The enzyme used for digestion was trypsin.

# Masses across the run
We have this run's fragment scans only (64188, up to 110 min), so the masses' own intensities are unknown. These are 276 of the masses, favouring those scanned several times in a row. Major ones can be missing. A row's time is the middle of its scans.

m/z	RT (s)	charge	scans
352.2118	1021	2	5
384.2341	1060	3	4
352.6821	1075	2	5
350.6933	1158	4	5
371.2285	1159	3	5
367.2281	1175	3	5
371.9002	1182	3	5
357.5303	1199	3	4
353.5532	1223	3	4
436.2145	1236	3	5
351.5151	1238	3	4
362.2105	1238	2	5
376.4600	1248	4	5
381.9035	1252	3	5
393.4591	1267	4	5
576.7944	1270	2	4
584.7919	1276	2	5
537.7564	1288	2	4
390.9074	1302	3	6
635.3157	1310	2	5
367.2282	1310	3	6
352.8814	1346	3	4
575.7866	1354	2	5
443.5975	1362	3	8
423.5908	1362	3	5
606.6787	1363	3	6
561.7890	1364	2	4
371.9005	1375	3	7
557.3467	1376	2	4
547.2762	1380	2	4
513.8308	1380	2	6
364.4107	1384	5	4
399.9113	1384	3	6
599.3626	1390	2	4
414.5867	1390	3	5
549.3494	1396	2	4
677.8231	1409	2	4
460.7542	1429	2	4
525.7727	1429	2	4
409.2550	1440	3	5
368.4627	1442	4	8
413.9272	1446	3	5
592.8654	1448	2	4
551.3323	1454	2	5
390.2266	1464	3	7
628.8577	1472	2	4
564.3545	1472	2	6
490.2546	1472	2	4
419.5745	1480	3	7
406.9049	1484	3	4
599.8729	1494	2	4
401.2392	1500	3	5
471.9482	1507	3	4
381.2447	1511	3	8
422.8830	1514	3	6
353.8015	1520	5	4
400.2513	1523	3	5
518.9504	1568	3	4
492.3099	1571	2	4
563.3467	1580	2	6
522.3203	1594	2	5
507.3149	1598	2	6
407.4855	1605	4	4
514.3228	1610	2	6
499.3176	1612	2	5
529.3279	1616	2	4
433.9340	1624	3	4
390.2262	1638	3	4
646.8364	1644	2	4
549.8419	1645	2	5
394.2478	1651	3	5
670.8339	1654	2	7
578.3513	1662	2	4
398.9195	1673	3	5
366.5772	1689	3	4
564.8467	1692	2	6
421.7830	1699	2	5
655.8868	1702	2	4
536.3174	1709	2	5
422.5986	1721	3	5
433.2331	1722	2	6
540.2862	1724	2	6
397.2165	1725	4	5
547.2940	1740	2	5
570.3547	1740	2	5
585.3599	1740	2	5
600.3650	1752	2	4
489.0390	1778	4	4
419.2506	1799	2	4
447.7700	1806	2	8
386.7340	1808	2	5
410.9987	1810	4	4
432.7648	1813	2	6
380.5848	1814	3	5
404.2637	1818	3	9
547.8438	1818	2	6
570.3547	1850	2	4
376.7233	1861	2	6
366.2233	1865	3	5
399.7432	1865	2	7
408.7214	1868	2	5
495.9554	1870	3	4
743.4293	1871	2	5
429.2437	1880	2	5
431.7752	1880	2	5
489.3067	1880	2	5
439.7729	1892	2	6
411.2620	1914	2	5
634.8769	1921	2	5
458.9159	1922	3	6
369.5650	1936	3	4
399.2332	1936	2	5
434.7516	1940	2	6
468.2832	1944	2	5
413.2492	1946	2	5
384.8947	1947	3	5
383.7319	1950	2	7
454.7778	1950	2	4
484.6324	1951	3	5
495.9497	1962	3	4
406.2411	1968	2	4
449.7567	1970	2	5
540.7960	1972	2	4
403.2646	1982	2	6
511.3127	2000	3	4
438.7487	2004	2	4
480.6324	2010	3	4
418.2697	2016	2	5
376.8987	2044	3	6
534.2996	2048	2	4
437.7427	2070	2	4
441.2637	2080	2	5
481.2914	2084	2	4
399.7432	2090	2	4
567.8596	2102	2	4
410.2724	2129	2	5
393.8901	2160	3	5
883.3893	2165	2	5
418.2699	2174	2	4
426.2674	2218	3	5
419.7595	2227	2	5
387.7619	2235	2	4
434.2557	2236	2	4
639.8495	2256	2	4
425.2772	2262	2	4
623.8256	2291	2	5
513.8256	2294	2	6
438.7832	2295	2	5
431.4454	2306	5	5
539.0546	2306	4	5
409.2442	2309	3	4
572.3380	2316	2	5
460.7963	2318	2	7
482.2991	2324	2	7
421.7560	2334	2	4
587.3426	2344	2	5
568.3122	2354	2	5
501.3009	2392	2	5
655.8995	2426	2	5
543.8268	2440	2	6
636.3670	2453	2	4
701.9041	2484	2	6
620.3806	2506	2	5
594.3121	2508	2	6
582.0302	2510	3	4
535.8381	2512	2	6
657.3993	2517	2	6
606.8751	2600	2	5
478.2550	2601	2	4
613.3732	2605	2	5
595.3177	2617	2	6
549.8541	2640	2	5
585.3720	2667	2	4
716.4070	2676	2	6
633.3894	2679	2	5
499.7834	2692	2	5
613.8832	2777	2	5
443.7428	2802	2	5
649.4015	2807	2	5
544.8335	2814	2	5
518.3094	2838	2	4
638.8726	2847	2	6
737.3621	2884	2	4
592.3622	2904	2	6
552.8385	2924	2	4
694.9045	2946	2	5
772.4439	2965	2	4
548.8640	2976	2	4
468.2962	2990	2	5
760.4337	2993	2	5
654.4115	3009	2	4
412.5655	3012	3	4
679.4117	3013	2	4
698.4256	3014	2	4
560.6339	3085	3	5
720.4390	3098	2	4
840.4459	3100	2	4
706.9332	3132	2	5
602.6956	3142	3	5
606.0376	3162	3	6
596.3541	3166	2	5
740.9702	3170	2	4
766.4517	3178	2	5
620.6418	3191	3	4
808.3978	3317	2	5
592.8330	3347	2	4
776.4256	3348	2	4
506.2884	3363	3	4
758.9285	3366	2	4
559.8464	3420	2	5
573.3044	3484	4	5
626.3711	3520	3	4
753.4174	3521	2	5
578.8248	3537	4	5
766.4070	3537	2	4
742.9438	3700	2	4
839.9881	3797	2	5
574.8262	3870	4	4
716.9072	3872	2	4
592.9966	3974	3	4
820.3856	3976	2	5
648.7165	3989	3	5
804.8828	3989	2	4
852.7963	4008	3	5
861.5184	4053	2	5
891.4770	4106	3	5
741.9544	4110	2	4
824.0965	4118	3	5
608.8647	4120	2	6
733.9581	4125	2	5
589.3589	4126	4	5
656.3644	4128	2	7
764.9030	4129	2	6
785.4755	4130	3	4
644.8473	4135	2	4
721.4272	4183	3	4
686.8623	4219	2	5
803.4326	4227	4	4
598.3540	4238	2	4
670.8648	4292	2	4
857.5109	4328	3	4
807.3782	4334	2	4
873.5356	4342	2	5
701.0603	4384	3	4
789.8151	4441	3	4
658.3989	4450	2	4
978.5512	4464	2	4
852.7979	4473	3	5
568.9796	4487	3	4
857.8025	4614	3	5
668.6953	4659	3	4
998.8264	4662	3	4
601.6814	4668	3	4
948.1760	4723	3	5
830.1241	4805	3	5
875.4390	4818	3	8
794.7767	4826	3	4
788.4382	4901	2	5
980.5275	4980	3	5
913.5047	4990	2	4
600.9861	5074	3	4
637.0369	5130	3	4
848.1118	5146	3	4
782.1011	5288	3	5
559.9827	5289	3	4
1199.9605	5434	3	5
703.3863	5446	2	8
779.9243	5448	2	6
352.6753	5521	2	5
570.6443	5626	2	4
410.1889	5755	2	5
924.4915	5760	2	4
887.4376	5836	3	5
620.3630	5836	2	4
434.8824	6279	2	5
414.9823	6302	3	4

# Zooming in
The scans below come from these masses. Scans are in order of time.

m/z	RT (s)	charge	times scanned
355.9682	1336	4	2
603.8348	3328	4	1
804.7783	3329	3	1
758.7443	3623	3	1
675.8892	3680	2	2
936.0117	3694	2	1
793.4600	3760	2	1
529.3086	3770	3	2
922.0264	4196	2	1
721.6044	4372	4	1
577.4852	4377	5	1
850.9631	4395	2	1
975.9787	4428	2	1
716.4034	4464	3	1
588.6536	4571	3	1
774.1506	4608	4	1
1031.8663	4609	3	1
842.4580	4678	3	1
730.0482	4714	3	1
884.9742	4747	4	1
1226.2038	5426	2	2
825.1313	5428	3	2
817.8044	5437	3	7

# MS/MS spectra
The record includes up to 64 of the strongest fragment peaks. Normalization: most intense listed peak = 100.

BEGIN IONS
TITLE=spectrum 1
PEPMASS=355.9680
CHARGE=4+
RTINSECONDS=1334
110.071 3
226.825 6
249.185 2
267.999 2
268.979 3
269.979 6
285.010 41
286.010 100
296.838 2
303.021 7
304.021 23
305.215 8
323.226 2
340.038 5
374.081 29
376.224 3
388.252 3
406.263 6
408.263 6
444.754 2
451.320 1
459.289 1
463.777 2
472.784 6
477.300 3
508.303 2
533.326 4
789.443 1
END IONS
Candidates, best first:
* [+304.2071]-TAEAHRK[+304.2071] (very likely)
Peak assignments: 451.320 is y1 +K[+304.2071] | 408.263 is y4++ +AHR | 472.784 is y5++ +E | 508.303 is y6++ +A | 406.263 is b1 +[+304.2071]-T | 477.300 is b2 +A | 463.777 is y5-H2O++ | 459.289 is b2-H2O | 110.071 is immonium H | 305.215 is whole tag

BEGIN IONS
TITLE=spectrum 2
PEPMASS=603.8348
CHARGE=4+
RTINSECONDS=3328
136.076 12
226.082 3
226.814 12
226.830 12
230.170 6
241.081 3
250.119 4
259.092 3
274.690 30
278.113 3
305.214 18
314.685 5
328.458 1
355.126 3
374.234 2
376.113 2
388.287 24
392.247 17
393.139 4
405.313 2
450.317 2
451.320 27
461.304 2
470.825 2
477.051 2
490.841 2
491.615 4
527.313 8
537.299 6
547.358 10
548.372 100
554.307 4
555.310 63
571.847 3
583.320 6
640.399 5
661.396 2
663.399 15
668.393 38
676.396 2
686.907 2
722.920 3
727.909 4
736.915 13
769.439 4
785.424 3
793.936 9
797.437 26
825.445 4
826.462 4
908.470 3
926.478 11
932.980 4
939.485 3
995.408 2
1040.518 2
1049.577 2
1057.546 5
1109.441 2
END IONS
Candidates, best first:
* [+304.2071]-SYLEENK[+304.2071]NYDPK[+304.2071] (near certain)
Peak assignments: 451.320 is y1 +K[+304.2071] | 548.372 is y2 +P | 274.690 is y2++ | 663.399 is y3 +D | 826.462 is y4 +Y | 686.907 is y6++ +K[+304.2071]N | 392.247 is b1 +[+304.2071]-S | 555.310 is b2 +Y | 668.393 is b3 +L | 797.437 is b4 +E | 926.478 is b5 +E | 1040.518 is b6 +N | 736.915 is b7++ +K[+304.2071] | 793.936 is b8++ +N | 932.980 is b10++ +YD | 537.299 is b2-H2O | 908.470 is b5-H2O | 727.909 is b7-H2O++ | 785.424 is b8-NH3++ | 527.313 is a2 | 640.399 is a3 | 769.439 is a4 | 241.081 is int EE-H2O | 250.119 is int NY-CO | 259.092 is int EE | 278.113 is int NY | 393.139 is int NYD | 661.396 is int NK[+304.2071]N | 676.396 is int ENK[+304.2071] | 825.445 is int K[+304.2071]NYD | 136.076 is immonium Y | 305.214 is whole tag

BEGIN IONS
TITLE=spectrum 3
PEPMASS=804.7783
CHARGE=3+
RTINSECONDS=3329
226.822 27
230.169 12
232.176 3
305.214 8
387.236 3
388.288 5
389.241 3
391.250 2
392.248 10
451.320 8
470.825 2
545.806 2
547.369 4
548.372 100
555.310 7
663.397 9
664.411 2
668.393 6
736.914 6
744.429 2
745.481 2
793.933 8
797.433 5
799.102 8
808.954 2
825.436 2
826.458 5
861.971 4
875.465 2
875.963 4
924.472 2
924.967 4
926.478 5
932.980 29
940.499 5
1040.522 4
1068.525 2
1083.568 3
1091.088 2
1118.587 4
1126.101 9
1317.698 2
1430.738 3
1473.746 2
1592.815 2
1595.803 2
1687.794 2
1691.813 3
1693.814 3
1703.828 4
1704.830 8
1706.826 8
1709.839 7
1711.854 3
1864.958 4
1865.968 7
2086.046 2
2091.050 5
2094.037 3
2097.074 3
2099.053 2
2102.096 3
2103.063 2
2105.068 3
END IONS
The same neutral mass as scan 2, in a different charge state and at about the same time. The peaks in common include scan 2's b6, b7++, b8++, b10++, y1, y2, y3 and y4.
Candidates, best first:
* [+304.2071]-SYLEENK[+304.2071]NYDPK[+304.2071] (near certain)
Peak assignments: 451.320 is y1 +K[+304.2071] | 548.372 is y2 +P | 663.397 is y3 +D | 826.458 is y4 +Y | 940.499 is y5 +N | 392.248 is b1 +[+304.2071]-S | 555.310 is b2 +Y | 668.393 is b3 +L | 797.433 is b4 +E | 926.478 is b5 +E | 1040.522 is b6 +N | 736.914 is b7++ +K[+304.2071] | 793.933 is b8++ +N | 875.465 is b9++ +Y | 1864.958 is b10 +D | 932.980 is b10++ | 924.472 is b10-NH3++ | 799.102 is p-NH3+++ | 825.436 is int K[+304.2071]NYD | 305.214 is whole tag | 875.963 is b9++ isotope | 924.967 is b10-NH3++ isotope | 1865.968 is b10 isotope

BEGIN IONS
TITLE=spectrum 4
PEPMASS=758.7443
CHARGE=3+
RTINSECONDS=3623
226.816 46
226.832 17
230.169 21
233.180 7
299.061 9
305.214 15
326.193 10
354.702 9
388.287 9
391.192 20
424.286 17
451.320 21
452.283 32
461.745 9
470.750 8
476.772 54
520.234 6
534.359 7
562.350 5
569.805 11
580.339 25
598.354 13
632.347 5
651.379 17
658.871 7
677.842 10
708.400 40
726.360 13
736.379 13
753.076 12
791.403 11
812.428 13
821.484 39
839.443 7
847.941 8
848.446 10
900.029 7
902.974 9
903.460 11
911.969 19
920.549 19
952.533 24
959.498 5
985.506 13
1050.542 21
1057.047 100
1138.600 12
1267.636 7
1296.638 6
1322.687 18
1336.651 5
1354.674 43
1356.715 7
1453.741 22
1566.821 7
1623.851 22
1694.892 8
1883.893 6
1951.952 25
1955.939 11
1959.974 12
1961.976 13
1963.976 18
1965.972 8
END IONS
Candidates, best first:
* [+304.2071]-FQAGLVSEADK[+304.2071]ESER (near certain)
Peak assignments: 391.192 is y3 +SER | 520.234 is y4 +E | 952.533 is y5 +K[+304.2071] | 476.772 is y5++ | 1138.600 is y7 +AD | 569.805 is y7++ | 1267.636 is y8 +E | 1354.674 is y9 +S | 677.842 is y9++ | 1453.741 is y10 +V | 1566.821 is y11 +L | 1623.851 is y12 +G | 812.428 is y12++ | 1694.892 is y13 +A | 847.941 is y13++ | 911.969 is y14++ +Q | 452.283 is b1 +[+304.2071]-F | 580.339 is b2 +Q | 651.379 is b3 +A | 708.400 is b4 +G | 821.484 is b5 +L | 920.549 is b6 +V | 1322.687 is b10 | 1050.542 is b14++ | 1336.651 is y9-H2O | 839.443 is y13-NH3++ | 902.974 is y14-H2O++ | 903.460 is y14-NH3++ | 424.286 is a1 | 753.076 is p-NH3+++ | 534.359 is int K[+304.2071]E-CO | 562.350 is int K[+304.2071]E | 305.214 is whole tag | 848.446 is y13++ isotope

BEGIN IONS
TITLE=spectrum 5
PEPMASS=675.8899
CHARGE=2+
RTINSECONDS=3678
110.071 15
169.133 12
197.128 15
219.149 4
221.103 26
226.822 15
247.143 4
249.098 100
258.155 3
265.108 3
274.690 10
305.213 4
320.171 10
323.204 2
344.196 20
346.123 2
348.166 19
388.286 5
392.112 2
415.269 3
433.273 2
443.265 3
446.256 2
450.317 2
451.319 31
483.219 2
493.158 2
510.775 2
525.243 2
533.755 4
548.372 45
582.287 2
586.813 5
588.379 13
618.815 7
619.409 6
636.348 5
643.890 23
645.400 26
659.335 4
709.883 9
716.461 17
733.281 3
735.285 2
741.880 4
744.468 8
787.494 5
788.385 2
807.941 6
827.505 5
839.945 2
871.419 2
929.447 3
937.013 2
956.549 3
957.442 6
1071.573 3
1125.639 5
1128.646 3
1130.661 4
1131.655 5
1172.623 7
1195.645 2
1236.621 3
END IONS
Candidates, best first:
* [+304.2071]-QAVAILEM[+15.9949]R (very likely)
Peak assignments: 433.273 is b1 +[+304.2071]-Q | 787.494 is b5 | 258.155 is y2-CH4SO | 643.890 is p-CH4SO++ | 305.213 is whole tag

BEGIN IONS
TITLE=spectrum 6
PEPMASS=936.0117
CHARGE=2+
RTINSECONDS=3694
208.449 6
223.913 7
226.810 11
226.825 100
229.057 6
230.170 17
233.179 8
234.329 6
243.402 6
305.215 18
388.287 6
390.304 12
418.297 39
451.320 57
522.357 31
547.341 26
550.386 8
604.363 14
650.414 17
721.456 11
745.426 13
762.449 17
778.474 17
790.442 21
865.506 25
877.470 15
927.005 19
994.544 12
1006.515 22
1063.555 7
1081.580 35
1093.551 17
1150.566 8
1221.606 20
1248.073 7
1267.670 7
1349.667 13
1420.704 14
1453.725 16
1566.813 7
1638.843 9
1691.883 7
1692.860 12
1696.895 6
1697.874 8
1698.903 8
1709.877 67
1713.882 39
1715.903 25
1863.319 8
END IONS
Candidates, best first:
* [+304.2071]-LEGWSESGAQAK[+304.2071] (near certain)
Peak assignments: 451.320 is y1 +K[+304.2071] | 522.357 is y2 +A | 650.414 is y3 +Q | 721.456 is y4 +A | 778.474 is y5 +G | 865.506 is y6 +S | 994.544 is y7 +E | 1081.580 is y8 +S | 1267.670 is y9 +W | 1453.725 is y11 +EG | 418.297 is b1 +[+304.2071]-L | 547.341 is b2 +E | 604.363 is b3 +G | 790.442 is b4 +W | 877.470 is b5 +S | 1006.515 is b6 +E | 1093.551 is b7 +S | 1150.566 is b8 +G | 1221.606 is b9 +A | 1349.667 is b10 +Q | 1420.704 is b11 +A | 390.304 is a1 | 762.449 is a4 | 927.005 is p-H2O++ | 305.215 is whole tag

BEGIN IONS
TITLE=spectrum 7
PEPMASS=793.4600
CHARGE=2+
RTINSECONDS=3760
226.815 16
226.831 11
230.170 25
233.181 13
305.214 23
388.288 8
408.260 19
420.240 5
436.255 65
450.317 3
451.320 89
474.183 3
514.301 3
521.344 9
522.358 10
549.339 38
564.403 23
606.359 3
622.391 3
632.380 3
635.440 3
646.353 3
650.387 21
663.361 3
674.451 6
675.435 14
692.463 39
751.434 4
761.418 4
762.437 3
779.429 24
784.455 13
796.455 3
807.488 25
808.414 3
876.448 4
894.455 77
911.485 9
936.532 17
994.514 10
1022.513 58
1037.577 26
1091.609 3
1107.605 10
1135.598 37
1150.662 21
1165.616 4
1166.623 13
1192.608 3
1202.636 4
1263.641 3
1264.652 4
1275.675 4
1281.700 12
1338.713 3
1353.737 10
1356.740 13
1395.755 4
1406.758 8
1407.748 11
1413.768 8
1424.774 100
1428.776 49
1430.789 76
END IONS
Candidates, best first:
* [+304.2071]-MLTEDQIK[+304.2071] (near certain)
Peak assignments: 451.320 is y1 +K[+304.2071] | 564.403 is y2 +I | 692.463 is y3 +Q | 807.488 is y4 +D | 936.532 is y5 +E | 1037.577 is y6 +T | 1150.662 is y7 +L | 436.255 is b1 +[+304.2071]-M | 549.339 is b2 +L | 650.387 is b3 +T | 779.429 is b4 +E | 894.455 is b5 +D | 1022.513 is b6 +Q | 1135.598 is b7 +I | 674.451 is y3-H2O | 675.435 is y3-NH3 | 632.380 is b3-H2O | 761.418 is b4-H2O | 876.448 is b5-H2O | 408.260 is a1 | 521.344 is a2 | 622.391 is a3 | 751.434 is a4 | 994.514 is a6 | 1107.605 is a7 | 784.455 is p-H2O++ | 474.183 is int TEDQ | 305.214 is whole tag

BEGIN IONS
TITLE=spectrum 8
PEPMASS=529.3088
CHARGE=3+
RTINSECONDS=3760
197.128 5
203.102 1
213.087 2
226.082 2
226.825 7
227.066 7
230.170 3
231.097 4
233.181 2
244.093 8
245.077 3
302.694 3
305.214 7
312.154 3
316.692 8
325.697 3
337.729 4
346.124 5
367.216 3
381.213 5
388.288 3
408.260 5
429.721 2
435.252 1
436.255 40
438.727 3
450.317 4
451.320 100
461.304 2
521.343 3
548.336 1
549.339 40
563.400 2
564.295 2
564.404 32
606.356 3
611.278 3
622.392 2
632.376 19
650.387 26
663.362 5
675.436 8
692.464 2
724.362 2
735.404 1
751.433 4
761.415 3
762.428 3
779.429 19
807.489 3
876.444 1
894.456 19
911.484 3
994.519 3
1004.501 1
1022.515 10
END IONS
Same neutral mass as scan 7, in a different charge state and at about the same time. Shared peaks include scan 7's b3, b4, b5, b6, y1, y2, y3 and y4.
Candidates, best first:
* [+304.2071]-MLTEDQIK[+304.2071] (near certain)
Peak assignments: 451.320 is y1 +K[+304.2071] | 564.404 is y2 +I | 692.464 is y3 +Q | 807.489 is y4 +D | 436.255 is b1 +[+304.2071]-M | 549.339 is b2 +L | 650.387 is b3 +T | 779.429 is b4 +E | 894.456 is b5 +D | 1022.515 is b6 +Q | 675.436 is y3-NH3 | 632.376 is b3-H2O | 761.415 is b4-H2O | 876.444 is b5-H2O | 1004.501 is b6-H2O | 408.260 is a1 | 521.343 is a2 | 622.392 is a3 | 751.433 is a4 | 994.519 is a6 | 203.102 is int TE-CO | 213.087 is int TE-H2O | 227.066 is int ED-H2O | 231.097 is int TE | 244.093 is int DQ | 245.077 is int ED | 346.124 is int TED | 305.214 is whole tag

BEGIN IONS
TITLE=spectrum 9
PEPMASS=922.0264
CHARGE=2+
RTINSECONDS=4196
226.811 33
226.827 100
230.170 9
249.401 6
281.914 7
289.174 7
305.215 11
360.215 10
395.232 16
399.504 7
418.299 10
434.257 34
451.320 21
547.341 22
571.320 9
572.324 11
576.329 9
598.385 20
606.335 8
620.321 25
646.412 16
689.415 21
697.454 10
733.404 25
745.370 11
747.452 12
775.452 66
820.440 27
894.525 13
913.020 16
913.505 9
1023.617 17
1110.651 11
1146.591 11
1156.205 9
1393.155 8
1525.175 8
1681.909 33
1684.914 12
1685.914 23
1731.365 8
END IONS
Candidates, best first:
* [+304.2071]-EGEISPASAVFK[+304.2071] (near certain)
Peak assignments: 451.320 is y1 +K[+304.2071] | 598.385 is y2 +F | 697.454 is y3 +V | 1023.617 is y7 | 1110.651 is y8 +S | 434.257 is b1 +[+304.2071]-E | 620.321 is b3 +GE | 733.404 is b4 +I | 820.440 is b5 +S | 1146.591 is b9 | 913.020 is p-H2O++ | 913.505 is p-NH3++ | 305.215 is whole tag

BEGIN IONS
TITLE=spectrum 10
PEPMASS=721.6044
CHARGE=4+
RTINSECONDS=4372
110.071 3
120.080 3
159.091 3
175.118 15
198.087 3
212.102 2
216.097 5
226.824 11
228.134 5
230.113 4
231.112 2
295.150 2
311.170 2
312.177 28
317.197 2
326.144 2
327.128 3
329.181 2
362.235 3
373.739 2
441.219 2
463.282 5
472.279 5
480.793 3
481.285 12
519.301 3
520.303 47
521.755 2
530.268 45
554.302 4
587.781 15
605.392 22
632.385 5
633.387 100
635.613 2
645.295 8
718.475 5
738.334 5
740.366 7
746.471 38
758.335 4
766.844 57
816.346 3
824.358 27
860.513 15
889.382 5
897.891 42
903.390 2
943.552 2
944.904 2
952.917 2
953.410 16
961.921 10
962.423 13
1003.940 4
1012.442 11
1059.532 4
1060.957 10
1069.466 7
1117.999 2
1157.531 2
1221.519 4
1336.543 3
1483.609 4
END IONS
Candidates, best first:
* [+304.2071]-GTGLLNTQFDGWDDYRGEIEHR (near certain)
Peak assignments: 175.118 is y1 +R | 312.177 is y2 +H | 441.219 is y3 +E | 554.302 is y4 +I | 740.366 is y6 +GE | 1059.532 is y8 +YR | 530.268 is y8++ | 587.781 is y9++ +D | 645.295 is y10++ +D | 738.334 is y11++ +W | 766.844 is y12++ +G | 824.358 is y13++ +D | 897.891 is y14++ +F | 961.921 is y15++ +Q | 1012.442 is y16++ +T | 1069.466 is y17++ +N | 362.235 is b1 +[+304.2071]-G | 463.282 is b2 +T | 520.303 is b3 +G | 633.387 is b4 +L | 746.471 is b5 +L | 860.513 is b6 +N | 295.150 is y2-NH3 | 521.755 is y8-NH3++ | 1157.531 is y9-NH3 | 758.335 is y12-NH3++ | 889.382 is y14-NH3++ | 952.917 is y15-H2O++ | 953.410 is y15-NH3++ | 1003.940 is y16-NH3++ | 1060.957 is y17-NH3++ | 943.552 is b7-H2O | 605.392 is a4 | 718.475 is a5 | 198.087 is int NT-H2O | 212.102 is int TQ-H2O | 216.097 is int NT | 228.134 is int LN | 230.113 is int TQ | 311.170 is int LNT-H2O | 329.181 is int LNT | 110.071 is immonium H | 120.080 is immonium F | 159.091 is immonium W | 962.423 is y15++ isotope

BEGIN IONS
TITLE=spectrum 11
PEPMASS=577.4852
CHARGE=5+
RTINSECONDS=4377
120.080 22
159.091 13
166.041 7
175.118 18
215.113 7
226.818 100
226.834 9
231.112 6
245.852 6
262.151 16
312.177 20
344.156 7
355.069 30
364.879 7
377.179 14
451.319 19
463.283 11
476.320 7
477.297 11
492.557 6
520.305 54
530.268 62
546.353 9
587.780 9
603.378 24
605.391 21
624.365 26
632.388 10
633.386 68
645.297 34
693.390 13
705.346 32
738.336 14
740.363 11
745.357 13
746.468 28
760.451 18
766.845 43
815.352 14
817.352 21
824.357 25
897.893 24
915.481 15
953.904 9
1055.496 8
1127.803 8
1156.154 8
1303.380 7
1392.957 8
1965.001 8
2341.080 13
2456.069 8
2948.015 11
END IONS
The same neutral mass as scan 10, in a different charge state and at about the same time. Recurring here: scan 10's y6, y8++, y9++, y10++, y11++, y12++, y13++ and y14++.
Candidates, best first:
* [+304.2071]-GTGLLNTQFDGWDDYRGEIEHR (near certain)
Peak assignments: 175.118 is y1 +R | 312.177 is y2 +H | 740.363 is y6 | 530.268 is y8++ +YR | 587.780 is y9++ +D | 645.297 is y10++ +D | 738.336 is y11++ +W | 492.557 is y11+++ | 766.845 is y12++ +G | 824.357 is y13++ +D | 897.893 is y14++ +F | 463.283 is b2 +[+304.2071]-GT | 520.305 is b3 +G | 633.386 is b4 +L | 746.468 is b5 +L | 815.352 is y13-H2O++ | 605.391 is a4 | 344.156 is int NTQ | 377.179 is int TQF | 120.080 is immonium F | 159.091 is immonium W

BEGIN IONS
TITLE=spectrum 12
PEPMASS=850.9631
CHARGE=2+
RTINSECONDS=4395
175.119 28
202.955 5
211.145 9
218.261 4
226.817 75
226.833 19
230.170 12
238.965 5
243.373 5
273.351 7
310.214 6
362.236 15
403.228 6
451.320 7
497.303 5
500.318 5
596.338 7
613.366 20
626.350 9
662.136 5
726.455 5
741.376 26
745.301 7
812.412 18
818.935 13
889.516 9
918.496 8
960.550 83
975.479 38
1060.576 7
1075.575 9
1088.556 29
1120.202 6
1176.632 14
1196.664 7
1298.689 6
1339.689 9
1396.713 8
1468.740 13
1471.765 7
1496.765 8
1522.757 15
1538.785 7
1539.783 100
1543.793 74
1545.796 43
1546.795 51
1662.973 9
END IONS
Candidates, best first:
* [+304.2071]-GYTDAYLPIVER (near certain)
Peak assignments: 175.119 is y1 +R | 403.228 is y3 +VE | 613.366 is y5 +PI | 726.455 is y6 +L | 889.516 is y7 +Y | 960.550 is y8 +A | 1075.575 is y9 +D | 1176.632 is y10 +T | 1339.689 is y11 +Y | 362.236 is b1 +[+304.2071]-G | 626.350 is b3 +YT | 741.376 is b4 +D | 812.412 is b5 +A | 975.479 is b6 +Y | 1088.556 is b7 +L | 1298.689 is b9 +PI | 596.338 is y5-NH3 | 497.303 is a2 | 310.214 is int PIV

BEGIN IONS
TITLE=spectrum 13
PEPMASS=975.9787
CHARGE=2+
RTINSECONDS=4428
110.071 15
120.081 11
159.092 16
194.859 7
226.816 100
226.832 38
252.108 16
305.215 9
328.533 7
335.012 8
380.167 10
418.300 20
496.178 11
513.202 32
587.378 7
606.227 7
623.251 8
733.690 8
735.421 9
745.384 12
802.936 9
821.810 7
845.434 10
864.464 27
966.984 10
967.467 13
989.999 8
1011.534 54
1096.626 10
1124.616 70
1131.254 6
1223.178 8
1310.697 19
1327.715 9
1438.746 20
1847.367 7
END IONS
Candidates, best first:
* [+304.2071]-ITESEFLWQHNQD (near certain)
Peak assignments: 513.202 is y4 | 418.300 is b1 +[+304.2071]-I | 735.421 is b4 +TES | 864.464 is b5 +E | 1011.534 is b6 +F | 1124.616 is b7 +L | 1310.697 is b8 +W | 1438.746 is b9 +Q | 845.434 is b11++ +HN | 496.178 is y4-NH3 | 623.251 is y5-H2O | 1096.626 is a7 | 966.984 is p-H2O++ | 967.467 is p-NH3++ | 252.108 is int HN | 380.167 is int QHN | 110.071 is immonium H | 120.081 is immonium F | 159.092 is immonium W | 305.215 is whole tag

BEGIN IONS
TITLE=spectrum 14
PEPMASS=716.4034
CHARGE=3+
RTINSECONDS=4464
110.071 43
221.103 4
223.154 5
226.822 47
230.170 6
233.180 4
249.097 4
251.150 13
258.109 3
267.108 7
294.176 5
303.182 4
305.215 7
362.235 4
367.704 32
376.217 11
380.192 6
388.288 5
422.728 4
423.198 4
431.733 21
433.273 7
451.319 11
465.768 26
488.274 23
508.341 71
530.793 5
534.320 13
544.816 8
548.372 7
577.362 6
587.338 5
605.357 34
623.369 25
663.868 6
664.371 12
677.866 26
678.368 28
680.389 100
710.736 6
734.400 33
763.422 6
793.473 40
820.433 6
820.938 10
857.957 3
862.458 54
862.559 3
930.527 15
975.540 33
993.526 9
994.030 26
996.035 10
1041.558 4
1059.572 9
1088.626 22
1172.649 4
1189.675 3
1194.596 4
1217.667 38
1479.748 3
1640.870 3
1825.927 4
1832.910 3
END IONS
Candidates, best first:
* [+304.2071]-GATAEQLLEHLGN[+0.9840]GK[+304.2071] (near certain)
Peak assignments: 451.319 is y1 +K[+304.2071] | 508.341 is y2 +G | 623.369 is y3 +N[+0.9840] | 680.389 is y4 +G | 793.473 is y5 +L | 930.527 is y6 +H | 465.768 is y6++ | 1059.572 is y7 +E | 1172.649 is y8 +L | 362.235 is b1 +[+304.2071]-G | 433.273 is b2 +A | 534.320 is b3 +T | 605.357 is b4 +A | 734.400 is b5 +E | 862.458 is b6 +Q | 975.540 is b7 +L | 1088.626 is b8 +L | 1217.667 is b9 +E | 677.866 is b10++ +H | 820.433 is b13++ +LGN[+0.9840] | 1041.558 is y7-H2O | 577.362 is a4 | 1189.675 is a9 | 223.154 is int HL-CO | 249.097 is int EH-H2O | 251.150 is int HL | 258.109 is int EQ | 267.108 is int EH | 380.192 is int LEH | 423.198 is int HLGN[+0.9840] | 110.071 is immonium H | 305.215 is whole tag | 678.368 is b10++ isotope | 820.938 is b13++ isotope

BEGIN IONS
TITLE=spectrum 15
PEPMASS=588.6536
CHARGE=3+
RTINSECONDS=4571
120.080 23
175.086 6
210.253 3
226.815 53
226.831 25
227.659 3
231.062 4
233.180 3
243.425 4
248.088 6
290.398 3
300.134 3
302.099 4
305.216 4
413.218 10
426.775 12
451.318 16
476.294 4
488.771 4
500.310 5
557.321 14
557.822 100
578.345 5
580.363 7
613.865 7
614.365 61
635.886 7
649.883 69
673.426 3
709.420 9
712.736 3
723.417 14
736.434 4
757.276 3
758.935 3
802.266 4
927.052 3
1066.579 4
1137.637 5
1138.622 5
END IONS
Candidates, best first:
* [+304.2071]-DK[+304.2071]FDLAFAND (near certain)
Peak assignments: 248.088 is y2 +ND | 426.775 is b2++ +[+304.2071]-DK[+304.2071] | 500.310 is b3++ +F | 557.822 is b4++ +D | 614.365 is b5++ +L | 649.883 is b6++ +A | 723.417 is b7++ +F | 758.935 is b8++ +A | 231.062 is y2-NH3 | 302.099 is y3-NH3 | 120.080 is immonium F | 305.216 is whole tag

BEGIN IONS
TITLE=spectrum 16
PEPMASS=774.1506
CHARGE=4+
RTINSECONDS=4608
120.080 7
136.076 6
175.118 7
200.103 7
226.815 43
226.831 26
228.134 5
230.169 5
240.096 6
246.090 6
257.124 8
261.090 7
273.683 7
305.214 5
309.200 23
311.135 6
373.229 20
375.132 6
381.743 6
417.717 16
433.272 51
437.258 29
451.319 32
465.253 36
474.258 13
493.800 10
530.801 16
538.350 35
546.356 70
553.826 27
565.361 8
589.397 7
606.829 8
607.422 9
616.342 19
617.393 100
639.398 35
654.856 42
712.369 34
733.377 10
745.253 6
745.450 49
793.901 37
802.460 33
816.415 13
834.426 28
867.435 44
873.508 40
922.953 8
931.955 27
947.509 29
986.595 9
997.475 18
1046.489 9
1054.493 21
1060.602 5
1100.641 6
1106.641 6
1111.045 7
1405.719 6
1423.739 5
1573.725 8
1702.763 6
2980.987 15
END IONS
Candidates, best first:
* [+304.2071]-QLAQQLNMEFYDSDQEIEK[+304.2071]R (near certain)
Peak assignments: 175.118 is y1 +R | 607.422 is y2 +K[+304.2071] | 1106.641 is y6 | 553.826 is y6++ | 654.856 is y8++ +SD | 1423.739 is y9 +D | 712.369 is y9++ | 793.901 is y10++ +Y | 867.435 is y11++ +F | 931.955 is y12++ +E | 997.475 is y13++ +M | 1054.493 is y14++ +N | 1111.045 is y15++ +L | 433.272 is b1 +[+304.2071]-Q | 546.356 is b2 +L | 617.393 is b3 +A | 745.450 is b4 +Q | 873.508 is b5 +Q | 986.595 is b6 +L | 1100.641 is b7 +N | 1405.719 is y9-H2O | 922.953 is y12-H2O++ | 589.397 is a3 | 200.103 is int AQ | 228.134 is int LN | 246.090 is int NM | 257.124 is int QQ | 261.090 is int ME | 375.132 is int NME | 120.080 is immonium F | 136.076 is immonium Y | 305.214 is whole tag

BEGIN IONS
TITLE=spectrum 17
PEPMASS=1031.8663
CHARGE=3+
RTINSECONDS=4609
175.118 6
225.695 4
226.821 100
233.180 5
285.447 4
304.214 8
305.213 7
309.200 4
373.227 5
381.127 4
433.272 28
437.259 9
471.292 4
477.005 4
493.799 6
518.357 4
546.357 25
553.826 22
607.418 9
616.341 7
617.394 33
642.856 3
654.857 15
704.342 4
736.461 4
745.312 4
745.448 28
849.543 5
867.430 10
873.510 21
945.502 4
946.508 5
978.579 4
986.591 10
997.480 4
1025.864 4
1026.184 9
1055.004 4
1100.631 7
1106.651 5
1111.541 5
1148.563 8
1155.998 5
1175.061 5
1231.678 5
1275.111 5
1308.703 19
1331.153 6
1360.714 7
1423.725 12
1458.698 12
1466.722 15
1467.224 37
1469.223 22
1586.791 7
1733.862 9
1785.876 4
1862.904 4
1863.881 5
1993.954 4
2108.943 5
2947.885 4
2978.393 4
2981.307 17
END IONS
The same neutral mass as scan 16, at another charge and at about the same time. Shared peaks include scan 16's y1, y2, y6, y6++, y8++, y9, y11++ and y13++.
Candidates, best first:
* [+304.2071]-QLAQQLNMEFYDSDQEIEK[+304.2071]R (near certain)
Peak assignments: 175.118 is y1 +R | 607.418 is y2 +K[+304.2071] | 304.214 is y2++ | 736.461 is y3 +E | 849.543 is y4 +I | 978.579 is y5 +E | 1106.651 is y6 +Q | 553.826 is y6++ | 1308.703 is y8 +SD | 654.857 is y8++ | 1423.725 is y9 +D | 1586.791 is y10 +Y | 1733.862 is y11 +F | 867.430 is y11++ | 1862.904 is y12 +E | 1993.954 is y13 +M | 997.480 is y13++ | 1175.061 is y16++ +QLN | 1331.153 is y19++ +LAQ | 433.272 is b1 +[+304.2071]-Q | 546.357 is b2 +L | 617.394 is b3 +A | 745.448 is b4 +Q | 873.510 is b5 +Q | 986.591 is b6 +L | 1100.631 is b7 +N | 1231.678 is b8 +M | 1360.714 is b9 +E | 1785.876 is b12 +FYD | 518.357 is a2 | 1025.864 is p-H2O+++ | 1026.184 is p-NH3+++ | 305.213 is whole tag

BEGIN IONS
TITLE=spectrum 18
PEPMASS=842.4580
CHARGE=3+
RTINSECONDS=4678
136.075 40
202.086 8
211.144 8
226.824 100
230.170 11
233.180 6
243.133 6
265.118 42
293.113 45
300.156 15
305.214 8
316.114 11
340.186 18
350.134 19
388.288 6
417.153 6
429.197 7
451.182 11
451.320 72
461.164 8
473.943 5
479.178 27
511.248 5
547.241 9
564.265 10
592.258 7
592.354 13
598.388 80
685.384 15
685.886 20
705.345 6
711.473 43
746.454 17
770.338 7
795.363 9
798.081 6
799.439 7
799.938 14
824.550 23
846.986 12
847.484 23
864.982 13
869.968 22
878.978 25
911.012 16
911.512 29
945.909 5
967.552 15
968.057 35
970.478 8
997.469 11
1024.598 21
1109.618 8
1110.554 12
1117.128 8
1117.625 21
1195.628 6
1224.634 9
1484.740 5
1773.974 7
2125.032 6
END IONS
Candidates, best first:
* YEGEIIQSDRPGENILLFK[+304.2071] (near certain)
Peak assignments: 451.320 is y1 +K[+304.2071] | 598.388 is y2 +F | 711.473 is y3 +L | 824.550 is y4 +L | 846.986 is y12++ | 911.012 is y13++ +Q | 967.552 is y14++ +I | 1117.128 is y17++ +GEI | 293.113 is b2 +YE | 350.134 is b3 +G | 479.178 is b4 +E | 592.258 is b5 +I | 705.345 is b6 +I | 461.164 is b4-H2O | 265.118 is a2 | 451.182 is a4 | 564.265 is a5 | 243.133 is int EI | 300.156 is int GEI | 316.114 is int EGE | 429.197 is int EGEI | 511.248 is int PGENI | 136.075 is immonium Y | 305.214 is whole tag | 847.484 is y12++ isotope | 911.512 is y13++ isotope | 1117.625 is y17++ isotope

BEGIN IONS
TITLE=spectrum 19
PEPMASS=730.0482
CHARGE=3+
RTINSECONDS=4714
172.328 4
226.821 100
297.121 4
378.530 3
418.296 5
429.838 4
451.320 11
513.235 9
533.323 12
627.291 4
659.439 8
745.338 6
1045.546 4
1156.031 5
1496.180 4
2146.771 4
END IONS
Candidates, best first: no reliable match

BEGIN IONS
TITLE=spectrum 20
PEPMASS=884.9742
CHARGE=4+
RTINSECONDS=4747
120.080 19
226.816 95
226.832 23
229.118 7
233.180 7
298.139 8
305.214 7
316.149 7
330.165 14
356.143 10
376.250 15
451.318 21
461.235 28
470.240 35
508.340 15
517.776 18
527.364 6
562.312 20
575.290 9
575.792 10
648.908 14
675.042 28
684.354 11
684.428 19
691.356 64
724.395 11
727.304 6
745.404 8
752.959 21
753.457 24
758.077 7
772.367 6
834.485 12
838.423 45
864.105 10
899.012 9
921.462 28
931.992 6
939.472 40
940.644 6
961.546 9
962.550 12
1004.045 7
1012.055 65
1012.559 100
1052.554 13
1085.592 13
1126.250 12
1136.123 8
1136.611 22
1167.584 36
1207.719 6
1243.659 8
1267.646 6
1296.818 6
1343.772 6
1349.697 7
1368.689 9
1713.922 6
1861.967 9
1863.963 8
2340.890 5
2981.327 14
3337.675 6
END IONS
Candidates, best first:
* [+304.2071]-AGEEFTIDVTFPEEYHAENLK[+304.2071]GK[+304.2071] (near certain)
Peak assignments: 451.318 is y1 +K[+304.2071] | 508.340 is y2 +G | 940.644 is y3 +K[+304.2071] | 527.364 is y4++ +L | 1296.818 is y6 +EN | 648.908 is y6++ | 684.428 is y7++ +A | 752.959 is y8++ +H | 834.485 is y9++ +Y | 899.012 is y10++ +E | 1012.055 is y12++ +PE | 675.042 is y12+++ | 1085.592 is y13++ +F | 1136.123 is y14++ +T | 376.250 is b1 +[+304.2071]-A | 562.312 is b3 +GE | 691.356 is b4 +E | 838.423 is b5 +F | 939.472 is b6 +T | 1052.554 is b7 +I | 1167.584 is b8 +D | 921.462 is b6-H2O | 1349.697 is b10-H2O | 229.118 is int ID | 298.139 is int DVT-H2O | 316.149 is int DVT | 330.165 is int TID | 356.143 is int PEE | 727.304 is int PEEYHA | 120.080 is immonium F | 305.214 is whole tag | 753.457 is y8++ isotope | 1012.559 is y12++ isotope

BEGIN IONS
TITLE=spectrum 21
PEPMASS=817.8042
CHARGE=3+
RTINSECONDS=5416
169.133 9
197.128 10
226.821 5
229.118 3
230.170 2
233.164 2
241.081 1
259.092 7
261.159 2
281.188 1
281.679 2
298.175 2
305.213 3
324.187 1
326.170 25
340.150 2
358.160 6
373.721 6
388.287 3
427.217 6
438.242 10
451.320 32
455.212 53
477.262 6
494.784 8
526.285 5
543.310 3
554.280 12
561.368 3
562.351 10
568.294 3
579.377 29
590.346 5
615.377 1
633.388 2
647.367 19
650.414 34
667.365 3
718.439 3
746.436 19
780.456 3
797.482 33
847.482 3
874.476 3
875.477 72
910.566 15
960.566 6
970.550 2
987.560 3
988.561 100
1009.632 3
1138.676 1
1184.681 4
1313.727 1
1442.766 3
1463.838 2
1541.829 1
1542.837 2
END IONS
Candidates, best first:
* [+304.2071]-GDLGVEIPVEEVIFAQK[+304.2071] (near certain)
Peak assignments: 451.320 is y1 +K[+304.2071] | 579.377 is y2 +Q | 650.414 is y3 +A | 797.482 is y4 +F | 910.566 is y5 +I | 1009.632 is y6 +V | 1138.676 is y7 +E | 1463.838 is y10 +PVE | 477.262 is b2 +[+304.2071]-GD | 590.346 is b3 +L | 647.367 is b4 +G | 746.436 is b5 +V | 875.477 is b6 +E | 988.561 is b7 +I | 1184.681 is b9 +PV | 1313.727 is b10 +E | 1442.766 is b11 +E | 1541.829 is b12 +V | 561.368 is y2-H2O | 281.679 is y2-NH3++ | 633.388 is y3-NH3 | 780.456 is y4-NH3 | 970.550 is b7-H2O | 562.351 is a3 | 718.439 is a5 | 847.482 is a6 | 960.566 is a7 | 169.133 is int PV-CO | 197.128 is int PV | 229.118 is int DL | 233.164 is int IF-CO | 241.081 is int EE-H2O | 259.092 is int EE | 261.159 is int IF | 326.170 is int PVE | 340.150 is int VEE-H2O | 358.160 is int VEE | 455.212 is int PVEE | 554.280 is int PVEEV | 667.365 is int PVEEVI | 305.213 is whole tag | 1542.837 is b12 isotope

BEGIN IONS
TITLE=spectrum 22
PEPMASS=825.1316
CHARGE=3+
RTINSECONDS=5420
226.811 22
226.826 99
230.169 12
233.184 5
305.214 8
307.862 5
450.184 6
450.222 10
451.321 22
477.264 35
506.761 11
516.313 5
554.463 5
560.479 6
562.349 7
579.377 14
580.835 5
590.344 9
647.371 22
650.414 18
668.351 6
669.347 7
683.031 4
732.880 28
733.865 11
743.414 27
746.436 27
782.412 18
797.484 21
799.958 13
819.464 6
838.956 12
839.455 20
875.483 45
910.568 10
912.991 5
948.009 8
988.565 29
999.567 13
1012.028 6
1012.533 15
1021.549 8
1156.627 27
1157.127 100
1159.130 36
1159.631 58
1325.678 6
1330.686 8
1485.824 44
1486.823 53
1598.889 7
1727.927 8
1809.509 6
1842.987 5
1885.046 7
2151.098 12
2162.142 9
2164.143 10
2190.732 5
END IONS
Candidates, best first: unidentified

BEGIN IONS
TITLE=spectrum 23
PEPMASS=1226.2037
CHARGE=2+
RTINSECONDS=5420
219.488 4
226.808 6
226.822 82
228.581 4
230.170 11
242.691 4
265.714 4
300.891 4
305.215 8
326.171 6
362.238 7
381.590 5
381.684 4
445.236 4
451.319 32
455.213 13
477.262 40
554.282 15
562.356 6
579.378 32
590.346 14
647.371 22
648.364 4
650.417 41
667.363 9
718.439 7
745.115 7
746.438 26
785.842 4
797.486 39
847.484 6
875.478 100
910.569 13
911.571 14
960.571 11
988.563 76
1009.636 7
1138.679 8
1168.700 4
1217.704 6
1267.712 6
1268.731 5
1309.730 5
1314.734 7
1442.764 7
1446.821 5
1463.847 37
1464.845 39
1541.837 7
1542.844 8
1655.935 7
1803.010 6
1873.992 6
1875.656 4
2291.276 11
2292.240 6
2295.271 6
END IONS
Same neutral mass as scan 21, at another charge and at about the same time. Recurring here: scan 21's y1, y2, y3, y4, y5, y6, y7 and y10.
Candidates, best first:
* [+304.2071]-GDLGVEIPVEEVIFAQK[+304.2071] (near certain)
Peak assignments: 451.319 is y1 +K[+304.2071] | 579.378 is y2 +Q | 650.417 is y3 +A | 797.486 is y4 +F | 910.569 is y5 +I | 1009.636 is y6 +V | 1138.679 is y7 +E | 1267.712 is y8 +E | 1463.847 is y10 +PV | 362.238 is b1 +[+304.2071]-G | 477.262 is b2 +D | 590.346 is b3 +L | 647.371 is b4 +G | 746.438 is b5 +V | 875.478 is b6 +E | 988.563 is b7 +I | 1442.764 is b11 | 1541.837 is b12 +V | 1446.821 is y10-NH3 | 562.356 is a3 | 718.439 is a5 | 847.484 is a6 | 960.571 is a7 | 326.171 is int PVE | 455.213 is int PVEE | 554.282 is int PVEEV | 667.363 is int PVEEVI | 305.215 is whole tag | 911.571 is y5 isotope | 1464.845 is y10 isotope | 1542.844 is b12 isotope

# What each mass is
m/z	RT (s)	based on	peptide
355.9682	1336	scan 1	[+304.2071]-TAEAHRK[+304.2071]
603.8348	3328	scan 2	[+304.2071]-SYLEENK[+304.2071]NYDPK[+304.2071]
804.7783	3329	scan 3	[+304.2071]-SYLEENK[+304.2071]NYDPK[+304.2071]
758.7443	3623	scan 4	[+304.2071]-FQAGLVSEADK[+304.2071]ESER
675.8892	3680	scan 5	[+304.2071]-QAVAILEM[+15.9949]R
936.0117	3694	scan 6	[+304.2071]-LEGWSESGAQAK[+304.2071]
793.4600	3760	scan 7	[+304.2071]-MLTEDQIK[+304.2071]
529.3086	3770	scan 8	[+304.2071]-MLTEDQIK[+304.2071]
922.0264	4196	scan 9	[+304.2071]-EGEISPASAVFK[+304.2071]
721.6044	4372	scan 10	[+304.2071]-GTGLLNTQFDGWDDYRGEIEHR
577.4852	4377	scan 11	[+304.2071]-GTGLLNTQFDGWDDYRGEIEHR
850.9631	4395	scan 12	[+304.2071]-GYTDAYLPIVER
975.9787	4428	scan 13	[+304.2071]-ITESEFLWQHNQD
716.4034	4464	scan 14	[+304.2071]-GATAEQLLEHLGN[+0.9840]GK[+304.2071]
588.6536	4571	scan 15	[+304.2071]-DK[+304.2071]FDLAFAND
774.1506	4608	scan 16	[+304.2071]-QLAQQLNMEFYDSDQEIEK[+304.2071]R
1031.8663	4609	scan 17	[+304.2071]-QLAQQLNMEFYDSDQEIEK[+304.2071]R
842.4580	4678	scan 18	YEGEIIQSDRPGENILLFK[+304.2071]
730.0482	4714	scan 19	unassigned
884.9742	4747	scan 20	[+304.2071]-AGEEFTIDVTFPEEYHAENLK[+304.2071]GK[+304.2071]
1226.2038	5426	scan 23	[+304.2071]-GDLGVEIPVEEVIFAQK[+304.2071]
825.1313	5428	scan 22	unassigned
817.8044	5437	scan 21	[+304.2071]-GDLGVEIPVEEVIFAQK[+304.2071]